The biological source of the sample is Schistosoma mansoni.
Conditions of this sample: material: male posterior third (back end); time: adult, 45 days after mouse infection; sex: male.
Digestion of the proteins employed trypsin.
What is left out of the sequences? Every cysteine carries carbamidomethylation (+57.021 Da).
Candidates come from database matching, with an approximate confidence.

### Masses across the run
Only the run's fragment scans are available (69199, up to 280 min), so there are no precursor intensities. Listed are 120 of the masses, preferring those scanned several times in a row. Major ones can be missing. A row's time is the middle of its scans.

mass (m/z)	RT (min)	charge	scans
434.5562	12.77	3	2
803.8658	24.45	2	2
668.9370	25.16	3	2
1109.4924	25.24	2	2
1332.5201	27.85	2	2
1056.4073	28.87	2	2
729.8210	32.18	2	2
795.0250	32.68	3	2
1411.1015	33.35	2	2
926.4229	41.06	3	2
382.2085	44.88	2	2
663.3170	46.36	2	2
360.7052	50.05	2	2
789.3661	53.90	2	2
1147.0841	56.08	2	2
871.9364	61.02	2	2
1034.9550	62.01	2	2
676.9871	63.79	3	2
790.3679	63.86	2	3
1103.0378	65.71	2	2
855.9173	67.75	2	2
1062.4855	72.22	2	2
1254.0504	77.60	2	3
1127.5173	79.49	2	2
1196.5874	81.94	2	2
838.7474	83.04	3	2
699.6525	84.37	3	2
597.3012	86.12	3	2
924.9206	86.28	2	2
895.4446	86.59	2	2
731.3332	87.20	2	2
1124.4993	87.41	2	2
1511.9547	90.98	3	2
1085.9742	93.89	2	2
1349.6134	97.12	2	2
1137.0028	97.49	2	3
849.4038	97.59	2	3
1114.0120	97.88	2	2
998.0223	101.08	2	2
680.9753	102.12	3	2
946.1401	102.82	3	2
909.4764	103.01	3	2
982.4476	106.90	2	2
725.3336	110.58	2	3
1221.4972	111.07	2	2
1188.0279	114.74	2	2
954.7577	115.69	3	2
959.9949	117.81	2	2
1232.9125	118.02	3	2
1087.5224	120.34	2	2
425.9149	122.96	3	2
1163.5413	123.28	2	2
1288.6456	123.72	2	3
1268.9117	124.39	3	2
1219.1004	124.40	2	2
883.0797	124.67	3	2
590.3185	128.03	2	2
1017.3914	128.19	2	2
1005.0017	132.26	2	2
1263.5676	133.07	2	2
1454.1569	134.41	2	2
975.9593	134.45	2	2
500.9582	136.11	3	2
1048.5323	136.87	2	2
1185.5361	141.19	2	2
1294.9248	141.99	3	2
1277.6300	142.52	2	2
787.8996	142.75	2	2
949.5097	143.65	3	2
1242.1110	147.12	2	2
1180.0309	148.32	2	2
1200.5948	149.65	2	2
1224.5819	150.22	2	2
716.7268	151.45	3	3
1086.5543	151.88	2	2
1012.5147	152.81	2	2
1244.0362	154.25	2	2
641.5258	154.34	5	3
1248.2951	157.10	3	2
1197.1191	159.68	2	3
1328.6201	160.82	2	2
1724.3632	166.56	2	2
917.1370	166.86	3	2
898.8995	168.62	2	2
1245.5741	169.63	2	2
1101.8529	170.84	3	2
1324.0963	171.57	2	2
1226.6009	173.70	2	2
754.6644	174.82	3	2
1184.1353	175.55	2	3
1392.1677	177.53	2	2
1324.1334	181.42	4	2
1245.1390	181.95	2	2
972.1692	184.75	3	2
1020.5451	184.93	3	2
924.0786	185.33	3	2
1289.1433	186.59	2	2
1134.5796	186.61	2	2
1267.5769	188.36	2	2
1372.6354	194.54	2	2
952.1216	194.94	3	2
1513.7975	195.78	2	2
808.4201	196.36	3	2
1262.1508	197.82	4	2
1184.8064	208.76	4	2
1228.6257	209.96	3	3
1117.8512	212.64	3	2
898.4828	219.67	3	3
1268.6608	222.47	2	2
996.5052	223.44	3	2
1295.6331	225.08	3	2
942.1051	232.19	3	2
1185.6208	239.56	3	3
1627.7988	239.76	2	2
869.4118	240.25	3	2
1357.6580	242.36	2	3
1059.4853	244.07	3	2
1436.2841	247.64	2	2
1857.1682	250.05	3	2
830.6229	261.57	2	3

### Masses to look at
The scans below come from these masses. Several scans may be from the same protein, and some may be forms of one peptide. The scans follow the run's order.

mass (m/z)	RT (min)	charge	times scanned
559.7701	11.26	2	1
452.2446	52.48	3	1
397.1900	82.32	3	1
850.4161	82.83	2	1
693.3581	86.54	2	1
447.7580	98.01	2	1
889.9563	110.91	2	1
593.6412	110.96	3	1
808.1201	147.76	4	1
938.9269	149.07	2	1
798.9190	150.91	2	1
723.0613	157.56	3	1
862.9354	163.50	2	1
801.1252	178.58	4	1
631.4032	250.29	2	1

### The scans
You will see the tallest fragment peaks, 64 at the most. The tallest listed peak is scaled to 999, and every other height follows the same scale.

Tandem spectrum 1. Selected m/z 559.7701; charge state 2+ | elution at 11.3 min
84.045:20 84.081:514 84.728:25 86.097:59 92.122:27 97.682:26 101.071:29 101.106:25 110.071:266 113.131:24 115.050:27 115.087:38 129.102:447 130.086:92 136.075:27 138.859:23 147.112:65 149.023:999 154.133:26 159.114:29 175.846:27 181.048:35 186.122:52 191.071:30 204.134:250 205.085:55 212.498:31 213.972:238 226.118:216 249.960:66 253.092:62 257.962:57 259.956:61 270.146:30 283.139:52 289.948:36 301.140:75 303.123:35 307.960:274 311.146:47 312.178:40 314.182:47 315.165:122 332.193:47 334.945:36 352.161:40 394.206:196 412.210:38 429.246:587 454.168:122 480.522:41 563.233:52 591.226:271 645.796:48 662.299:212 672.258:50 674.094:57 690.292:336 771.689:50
Peak assignments: 147.11 -> y1 +K; 204.13 -> y2 +G; 332.19 -> y3 +Q; 429.25 -> y4 +P; 115.05 -> b2 +GG; 454.17 -> b5 +SHD; 591.23 -> b6 +H; 690.29 -> b7 +V; 129.10 -> y1-H2O; 130.09 -> y1-NH3; 186.12 -> y2-H2O; 314.18 -> y3-H2O; 315.17 -> y3-NH3; 563.23 -> a6; 662.30 -> a7; 283.14 -> int PQG; 352.16 -> int DHV; 84.05 -> immonium Q-NH3; 84.08 -> immonium K-NH3; 101.07 -> immonium Q; 101.11 -> immonium K; 110.07 -> immonium H
Match: GGSHDHVPQGK [99%]

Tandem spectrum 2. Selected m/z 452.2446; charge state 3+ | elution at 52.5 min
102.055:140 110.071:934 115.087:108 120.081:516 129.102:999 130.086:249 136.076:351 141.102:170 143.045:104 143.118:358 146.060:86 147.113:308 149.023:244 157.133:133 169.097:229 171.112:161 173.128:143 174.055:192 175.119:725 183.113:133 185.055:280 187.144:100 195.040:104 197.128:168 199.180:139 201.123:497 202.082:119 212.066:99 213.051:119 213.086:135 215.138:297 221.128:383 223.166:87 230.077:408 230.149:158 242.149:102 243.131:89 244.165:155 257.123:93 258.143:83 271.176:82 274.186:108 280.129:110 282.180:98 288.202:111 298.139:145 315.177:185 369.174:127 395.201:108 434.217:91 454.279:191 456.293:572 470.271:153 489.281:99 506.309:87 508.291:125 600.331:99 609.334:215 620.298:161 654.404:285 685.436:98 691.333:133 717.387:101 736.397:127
Peak assignments: 147.11 -> y1 +K; 489.28 -> y4 +ADR; 717.39 -> y6 +EV; 243.13 -> b2 +LE; 129.10 -> y1-H2O; 130.09 -> y1-NH3; 215.14 -> a2; 102.06 -> immonium E
Match: LEIGPQEVADRK [60%] / something else [40%]

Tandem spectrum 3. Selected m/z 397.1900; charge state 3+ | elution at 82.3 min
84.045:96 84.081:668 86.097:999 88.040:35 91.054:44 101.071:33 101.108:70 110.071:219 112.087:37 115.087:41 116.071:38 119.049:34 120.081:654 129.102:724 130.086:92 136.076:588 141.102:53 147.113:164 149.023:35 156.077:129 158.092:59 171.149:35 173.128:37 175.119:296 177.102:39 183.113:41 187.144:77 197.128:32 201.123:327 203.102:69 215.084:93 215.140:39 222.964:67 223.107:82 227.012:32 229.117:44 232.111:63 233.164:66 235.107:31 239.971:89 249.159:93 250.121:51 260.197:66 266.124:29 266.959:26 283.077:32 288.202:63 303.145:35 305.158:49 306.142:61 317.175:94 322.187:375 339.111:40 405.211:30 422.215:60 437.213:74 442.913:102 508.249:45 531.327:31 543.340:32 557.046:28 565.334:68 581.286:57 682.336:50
Peak assignments: no ion series assigned
Match: no reliable match

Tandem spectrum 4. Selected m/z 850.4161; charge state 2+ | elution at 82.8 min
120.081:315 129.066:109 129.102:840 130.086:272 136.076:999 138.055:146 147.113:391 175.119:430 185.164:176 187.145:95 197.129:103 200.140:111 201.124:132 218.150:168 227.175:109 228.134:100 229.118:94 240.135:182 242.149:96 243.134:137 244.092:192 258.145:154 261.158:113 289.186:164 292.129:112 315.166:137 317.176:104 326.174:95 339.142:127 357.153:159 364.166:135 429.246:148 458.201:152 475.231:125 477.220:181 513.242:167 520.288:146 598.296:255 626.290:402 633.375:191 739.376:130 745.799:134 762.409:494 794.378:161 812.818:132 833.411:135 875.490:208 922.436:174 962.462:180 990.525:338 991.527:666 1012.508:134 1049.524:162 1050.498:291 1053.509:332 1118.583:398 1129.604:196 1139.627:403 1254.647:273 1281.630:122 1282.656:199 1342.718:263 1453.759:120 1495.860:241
Peak assignments: no ion series assigned
Match: unknown
A peptide near this m/z would explain some peaks: RTYVLEIDQYQAAK (2+, m/z 849.44): 147.11 -> y1; 218.15 -> y2; 289.19 -> y3; 520.29 -> b4; 633.38 -> b5; 762.41 -> b6; 990.53 -> b8; 1118.58 -> b9

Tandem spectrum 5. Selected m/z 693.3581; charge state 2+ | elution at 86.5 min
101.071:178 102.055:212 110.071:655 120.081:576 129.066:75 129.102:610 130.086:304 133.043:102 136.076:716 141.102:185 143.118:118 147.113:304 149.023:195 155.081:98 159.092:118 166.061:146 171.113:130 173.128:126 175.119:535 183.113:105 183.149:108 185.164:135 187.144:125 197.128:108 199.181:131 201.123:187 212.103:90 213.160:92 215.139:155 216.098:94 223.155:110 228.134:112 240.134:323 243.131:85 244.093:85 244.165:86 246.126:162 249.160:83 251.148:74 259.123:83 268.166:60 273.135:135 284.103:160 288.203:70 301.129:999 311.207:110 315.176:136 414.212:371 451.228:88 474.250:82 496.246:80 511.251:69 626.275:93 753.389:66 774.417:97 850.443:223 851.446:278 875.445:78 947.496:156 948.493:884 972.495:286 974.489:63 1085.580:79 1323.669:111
Peak assignments: 147.11 -> y1 +K; 875.45 -> y8; 972.50 -> y9 +P; 1085.58 -> y10 +L; 301.13 -> b2 +YH; 414.21 -> b3 +L; 129.10 -> y1-H2O; 130.09 -> y1-NH3; 273.14 -> a2; 268.17 -> int LPG; 511.25 -> int PGLNE; 626.28 -> int PGLNED; 102.06 -> immonium E; 110.07 -> immonium H; 136.08 -> immonium Y
Match: YHLPGLNEDSLK [90%]

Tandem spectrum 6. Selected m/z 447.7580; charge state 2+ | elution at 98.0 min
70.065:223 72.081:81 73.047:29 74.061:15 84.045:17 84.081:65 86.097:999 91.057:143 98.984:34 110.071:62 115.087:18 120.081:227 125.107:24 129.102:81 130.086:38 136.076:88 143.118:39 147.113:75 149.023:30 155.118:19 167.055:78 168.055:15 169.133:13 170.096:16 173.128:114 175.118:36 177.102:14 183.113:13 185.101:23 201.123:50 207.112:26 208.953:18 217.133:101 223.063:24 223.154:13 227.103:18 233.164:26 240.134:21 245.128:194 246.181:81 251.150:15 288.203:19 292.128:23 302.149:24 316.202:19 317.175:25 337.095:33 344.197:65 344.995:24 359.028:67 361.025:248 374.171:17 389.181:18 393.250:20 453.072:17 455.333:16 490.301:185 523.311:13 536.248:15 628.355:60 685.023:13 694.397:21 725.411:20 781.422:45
Peak assignments: 147.11 -> y1 +K; 246.18 -> y2 +V; 393.25 -> y3 +F; 490.30 -> y4 +P; 694.40 -> y6 +GF; 781.42 -> y7 +S; 201.12 -> b2 +LS; 129.10 -> y1-H2O; 130.09 -> y1-NH3; 183.11 -> b2-H2O; 240.13 -> b3-H2O; 173.13 -> a2; 217.13 -> int FP-CO; 245.13 -> int FP; 292.13 -> int SGF; 302.15 -> int GFP; 344.20 -> int PFV; 389.18 -> int SGFP; 70.07 -> immonium P; 72.08 -> immonium V; 84.08 -> immonium K-NH3; 86.10 -> immonium L/I; 120.08 -> immonium F
Match: LSGFPFVK [99%]

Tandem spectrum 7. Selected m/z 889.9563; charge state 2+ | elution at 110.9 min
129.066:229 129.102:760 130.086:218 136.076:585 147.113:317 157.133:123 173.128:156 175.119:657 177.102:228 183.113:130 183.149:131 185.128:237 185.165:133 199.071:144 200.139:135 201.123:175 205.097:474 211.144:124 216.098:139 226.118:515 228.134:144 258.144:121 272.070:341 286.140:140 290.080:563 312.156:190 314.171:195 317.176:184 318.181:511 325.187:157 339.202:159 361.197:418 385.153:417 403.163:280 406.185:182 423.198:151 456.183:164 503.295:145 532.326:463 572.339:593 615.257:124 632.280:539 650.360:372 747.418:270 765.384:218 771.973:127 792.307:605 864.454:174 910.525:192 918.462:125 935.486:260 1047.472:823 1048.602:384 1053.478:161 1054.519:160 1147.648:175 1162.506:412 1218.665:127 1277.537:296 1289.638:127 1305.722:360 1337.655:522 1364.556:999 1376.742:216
Peak assignments: 147.11 -> y1 +K; 503.30 -> y4 +NNK; 650.36 -> y5 +F; 765.38 -> y6 +D; 864.45 -> y7 +V; 935.49 -> y8 +A; 1147.65 -> y10 +VL; 1218.67 -> y11 +A; 1305.72 -> y12 +S; 1376.74 -> y13 +A; 290.08 -> b2 +EC; 403.16 -> b3 +L; 632.28 -> b6 +ASA; 129.10 -> y1-H2O; 130.09 -> y1-NH3; 918.46 -> y8-NH3; 272.07 -> b2-H2O; 385.15 -> b3-H2O; 456.18 -> b4-H2O; 258.14 -> int SAV; 286.14 -> int AVD
Match: ECLASAVLAVDFNNKK [99%]
Probable co-eluting peptide: GFLVSDDGVVCPECAR (2+, m/z 890.90): 175.12 -> y1; 205.10 -> b2; 318.18 -> b3; 406.19 -> y3; 792.31 -> y6; 1047.47 -> y9; 1364.56 -> y12

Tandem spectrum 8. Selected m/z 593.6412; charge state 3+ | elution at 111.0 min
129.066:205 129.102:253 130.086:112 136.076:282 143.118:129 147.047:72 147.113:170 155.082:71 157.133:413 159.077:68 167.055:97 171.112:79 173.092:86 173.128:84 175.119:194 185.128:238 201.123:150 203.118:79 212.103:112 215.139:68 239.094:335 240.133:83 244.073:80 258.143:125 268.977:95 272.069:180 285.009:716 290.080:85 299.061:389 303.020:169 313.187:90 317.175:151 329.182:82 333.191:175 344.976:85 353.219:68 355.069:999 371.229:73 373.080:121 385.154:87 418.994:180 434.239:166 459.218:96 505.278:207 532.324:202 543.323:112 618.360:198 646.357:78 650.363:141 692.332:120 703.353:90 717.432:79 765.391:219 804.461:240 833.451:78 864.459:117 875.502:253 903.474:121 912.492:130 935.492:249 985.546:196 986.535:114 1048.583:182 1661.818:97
Same neutral mass as scan 7, at another charge and at about the same time. The peaks in common include scan 7's b2, y1, y5, y6, y7 and y8.
Peak assignments: 147.11 -> y1 +K; 650.36 -> y5; 765.39 -> y6 +D; 864.46 -> y7 +V; 935.49 -> y8 +A; 1048.58 -> y9 +L; 290.08 -> b2 +EC; 129.10 -> y1-H2O; 130.09 -> y1-NH3; 317.18 -> y5-NH3 2+; 272.07 -> b2-H2O; 385.15 -> b3-H2O
Match: ECLASAVLAVDFNNKK [90%]
Probable co-eluting peptide: ALQASVLATWK (2+, m/z 594.34): 185.13 -> b2; 313.19 -> b3; 333.19 -> y2; 434.24 -> y3; 505.28 -> y4; 618.36 -> y5; 717.43 -> y6; 804.46 -> y7; 875.50 -> y8

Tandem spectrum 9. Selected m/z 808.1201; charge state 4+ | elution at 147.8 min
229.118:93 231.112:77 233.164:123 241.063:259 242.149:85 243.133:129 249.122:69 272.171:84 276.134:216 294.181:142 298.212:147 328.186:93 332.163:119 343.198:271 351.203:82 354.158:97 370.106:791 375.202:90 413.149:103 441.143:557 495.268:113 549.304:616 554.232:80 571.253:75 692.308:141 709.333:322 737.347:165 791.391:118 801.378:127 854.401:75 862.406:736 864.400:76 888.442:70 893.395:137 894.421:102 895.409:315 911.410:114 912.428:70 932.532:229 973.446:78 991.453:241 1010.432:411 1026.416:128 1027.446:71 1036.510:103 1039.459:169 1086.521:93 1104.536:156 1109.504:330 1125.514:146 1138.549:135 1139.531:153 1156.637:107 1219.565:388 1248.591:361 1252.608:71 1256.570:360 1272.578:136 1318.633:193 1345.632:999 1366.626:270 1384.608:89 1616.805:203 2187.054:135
Peak assignments: no ion series assigned
Match: no peptide assigned

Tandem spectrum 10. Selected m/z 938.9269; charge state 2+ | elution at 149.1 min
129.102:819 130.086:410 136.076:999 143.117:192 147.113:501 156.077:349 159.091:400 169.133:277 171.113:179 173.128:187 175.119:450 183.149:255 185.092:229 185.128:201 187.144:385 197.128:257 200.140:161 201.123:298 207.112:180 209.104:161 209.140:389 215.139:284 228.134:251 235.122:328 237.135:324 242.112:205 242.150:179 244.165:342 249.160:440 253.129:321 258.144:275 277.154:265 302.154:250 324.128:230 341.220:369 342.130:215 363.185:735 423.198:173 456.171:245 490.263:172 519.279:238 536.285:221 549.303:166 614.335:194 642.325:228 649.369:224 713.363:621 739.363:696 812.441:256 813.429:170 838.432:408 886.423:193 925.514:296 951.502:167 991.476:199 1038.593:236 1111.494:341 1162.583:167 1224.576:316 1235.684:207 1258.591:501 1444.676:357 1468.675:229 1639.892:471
Peak assignments: 175.12 -> y1 +R; 363.19 -> y3 +MG; 886.42 -> y8; 1258.59 -> y12; 1444.68 -> y13 +W; 171.11 -> b2 +GI; 302.15 -> b3 +M; 143.12 -> a2; 159.09 -> immonium W
Match: GIMMWGESVSHALDMGR [90%]

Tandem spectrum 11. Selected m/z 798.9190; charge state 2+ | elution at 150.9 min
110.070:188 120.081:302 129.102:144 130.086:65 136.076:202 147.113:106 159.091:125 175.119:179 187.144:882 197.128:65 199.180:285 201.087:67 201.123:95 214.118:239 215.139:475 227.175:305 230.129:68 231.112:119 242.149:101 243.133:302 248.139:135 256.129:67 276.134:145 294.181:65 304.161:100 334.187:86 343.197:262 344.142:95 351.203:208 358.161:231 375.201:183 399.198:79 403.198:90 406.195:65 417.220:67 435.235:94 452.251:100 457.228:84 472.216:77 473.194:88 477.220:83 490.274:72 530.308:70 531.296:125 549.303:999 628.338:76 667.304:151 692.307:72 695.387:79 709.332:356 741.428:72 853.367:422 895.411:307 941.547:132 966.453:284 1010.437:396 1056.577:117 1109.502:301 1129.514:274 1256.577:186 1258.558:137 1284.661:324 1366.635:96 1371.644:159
Peak assignments: 175.12 -> y1 +R; 628.34 -> y5; 741.43 -> y6 +I; 941.55 -> y8 +SL; 1056.58 -> y9 +D; 1284.66 -> y11 +PM; 214.12 -> b2 +VN
Match: VNVPMDSLINELPR [90%]
Probable co-eluting peptide: TIQFVDWCPTGFK (2+, m/z 799.89): 147.11 -> y1; 215.14 -> b2; 294.18 -> y2; 343.20 -> b3; 351.20 -> y3; 452.25 -> y4; 549.30 -> y5; 709.33 -> y6; 895.41 -> y7; 1010.44 -> y8; 1109.50 -> y9; 1256.58 -> y10

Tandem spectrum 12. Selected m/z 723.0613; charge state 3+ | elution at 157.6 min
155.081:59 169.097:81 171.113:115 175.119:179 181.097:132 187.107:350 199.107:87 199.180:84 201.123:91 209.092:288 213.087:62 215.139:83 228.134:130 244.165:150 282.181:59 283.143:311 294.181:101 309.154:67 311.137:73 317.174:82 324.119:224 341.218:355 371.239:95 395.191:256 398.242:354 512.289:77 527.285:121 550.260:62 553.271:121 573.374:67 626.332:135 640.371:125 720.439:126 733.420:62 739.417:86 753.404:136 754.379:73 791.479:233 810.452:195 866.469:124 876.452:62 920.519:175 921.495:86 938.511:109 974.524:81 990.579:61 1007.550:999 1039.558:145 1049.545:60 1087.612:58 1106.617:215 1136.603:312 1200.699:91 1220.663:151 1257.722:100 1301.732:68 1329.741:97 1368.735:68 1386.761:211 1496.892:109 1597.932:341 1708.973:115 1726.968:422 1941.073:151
Peak assignments: 244.17 -> y2 +PK; 341.22 -> y3 +P; 171.11 -> y3 2+; 398.24 -> y4 +G; 527.29 -> y5 +E; 640.37 -> y6 +L; 1496.89 -> y13; 1597.93 -> y14 +T; 1726.97 -> y15 +E; 1941.07 -> y17 +DV; 1708.97 -> y15-H2O; 209.09 -> b2-H2O; 324.12 -> b3-H2O; 876.45 -> b15-H2O 2+; 199.11 -> a2; 550.26 -> int ETYR
Match: EPDVETYRPLTLLLEGPPK [99%]

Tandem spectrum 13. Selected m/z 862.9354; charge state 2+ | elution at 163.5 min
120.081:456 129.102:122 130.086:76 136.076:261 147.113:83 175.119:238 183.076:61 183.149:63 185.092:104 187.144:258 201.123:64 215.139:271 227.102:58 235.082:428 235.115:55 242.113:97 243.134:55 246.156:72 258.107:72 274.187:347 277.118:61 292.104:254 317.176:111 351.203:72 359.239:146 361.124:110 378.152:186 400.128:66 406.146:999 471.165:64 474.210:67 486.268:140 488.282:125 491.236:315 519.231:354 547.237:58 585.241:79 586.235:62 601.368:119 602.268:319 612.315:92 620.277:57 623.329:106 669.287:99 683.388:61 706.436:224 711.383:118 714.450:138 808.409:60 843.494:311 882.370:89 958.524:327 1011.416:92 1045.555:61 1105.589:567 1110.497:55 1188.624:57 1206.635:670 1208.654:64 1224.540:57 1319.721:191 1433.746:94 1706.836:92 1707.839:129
Peak assignments: 175.12 -> y1 +R; 246.16 -> y2 +A; 359.24 -> y3 +L; 488.28 -> y4 +E; 601.37 -> y5 +L; 1433.75 -> y12-H2O; 547.24 -> b4-H2O; 136.08 -> immonium Y
Match: ICYQKTESNLELAR [75%] / something else [25%]

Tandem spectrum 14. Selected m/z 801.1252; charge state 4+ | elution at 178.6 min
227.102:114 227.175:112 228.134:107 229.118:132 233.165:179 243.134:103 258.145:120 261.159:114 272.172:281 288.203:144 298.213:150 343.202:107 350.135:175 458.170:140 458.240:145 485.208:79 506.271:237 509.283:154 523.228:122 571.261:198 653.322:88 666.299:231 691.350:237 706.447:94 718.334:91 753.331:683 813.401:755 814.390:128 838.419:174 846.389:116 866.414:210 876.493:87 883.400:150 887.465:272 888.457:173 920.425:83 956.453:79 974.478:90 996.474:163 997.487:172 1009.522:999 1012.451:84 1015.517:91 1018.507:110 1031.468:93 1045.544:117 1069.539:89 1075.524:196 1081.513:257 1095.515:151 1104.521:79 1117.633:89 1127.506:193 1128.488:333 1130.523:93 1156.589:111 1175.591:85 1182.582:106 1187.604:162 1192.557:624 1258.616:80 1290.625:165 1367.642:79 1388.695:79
Peak assignments: 272.17 -> y2 +PR; 506.27 -> y4 +YA; 666.30 -> y5 +C; 753.33 -> y6 +S; 866.41 -> y7 +L; 956.45 -> y17 2+; 350.14 -> b3 +SDF; 1290.63 -> b11; 883.40 -> y16-H2O 2+; 997.49 -> y18-NH3 2+; 1095.52 -> b20-NH3 2+
Match: SDFLYALEHDVKPAFGASEEELSCYAPR [90%]

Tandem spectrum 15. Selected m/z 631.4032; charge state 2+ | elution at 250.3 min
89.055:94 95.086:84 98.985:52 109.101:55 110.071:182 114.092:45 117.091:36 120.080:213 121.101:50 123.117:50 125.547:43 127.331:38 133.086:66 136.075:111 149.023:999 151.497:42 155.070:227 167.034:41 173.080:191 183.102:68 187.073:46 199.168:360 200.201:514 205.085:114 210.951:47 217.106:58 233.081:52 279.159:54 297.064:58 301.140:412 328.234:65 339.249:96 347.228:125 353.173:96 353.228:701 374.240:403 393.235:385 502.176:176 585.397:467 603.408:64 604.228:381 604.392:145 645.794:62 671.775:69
Peak assignments: 347.23 -> y3 +ISK; 120.08 -> immonium F
Match: IGIKRTFVISK [30%] / something else [70%]

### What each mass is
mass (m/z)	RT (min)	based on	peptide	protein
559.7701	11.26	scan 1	GGSHDHVPQGK	Vesicle-fusing ATPase (G4VMW9)
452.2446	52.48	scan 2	LEIGPQEVADRK (uncertain)	Proline--tRNA ligase (A0A3Q0KMZ1), if the peptide is right
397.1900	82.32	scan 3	unknown	-
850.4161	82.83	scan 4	unknown	-
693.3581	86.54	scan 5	YHLPGLNEDSLK	Proline--tRNA ligase (A0A3Q0KMZ1)
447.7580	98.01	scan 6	LSGFPFVK	Vesicle-fusing ATPase (G4VMW9)
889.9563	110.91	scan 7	ECLASAVLAVDFNNKK	Vesicle-fusing ATPase (G4VMW9)
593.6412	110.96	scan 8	ECLASAVLAVDFNNKK	Vesicle-fusing ATPase (G4VMW9)
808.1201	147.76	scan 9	unknown	-
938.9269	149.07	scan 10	GIMMWGESVSHALDMGR	Vesicle-fusing ATPase (G4VMW9)
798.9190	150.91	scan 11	VNVPMDSLINELPR	Proline--tRNA ligase (A0A3Q0KMZ1)
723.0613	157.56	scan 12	EPDVETYRPLTLLLEGPPK	Vesicle-fusing ATPase (G4VMW9)
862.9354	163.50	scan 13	ICYQKTESNLELAR (uncertain)	Syntaxin binding protein-1,2,3, putative (A0A3Q0KP16), if the peptide is right
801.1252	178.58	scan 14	SDFLYALEHDVKPAFGASEEELSCYAPR	Vesicle-fusing ATPase (G4VMW9)
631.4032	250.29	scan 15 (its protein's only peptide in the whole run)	IGIKRTFVISK (only a guess)	RING-type domain-containing protein (A0A3Q0KHI5), if the peptide is right (rests on one peptide)

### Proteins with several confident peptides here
- Scans 1, 6, 7, 8, 10, 12 and 14: 6 peptides of Vesicle-fusing ATPase (G4VMW9). These scans cover residues 46-56, 87-102, 478-522, 530-548 and 561-568 of its 743 residues.
- Scans 5 and 11: 2 peptides of Proline--tRNA ligase (A0A3Q0KMZ1). These scans cover residues 14-25 and 1214-1227 of its 1346 residues. Scan 2 may belong here too.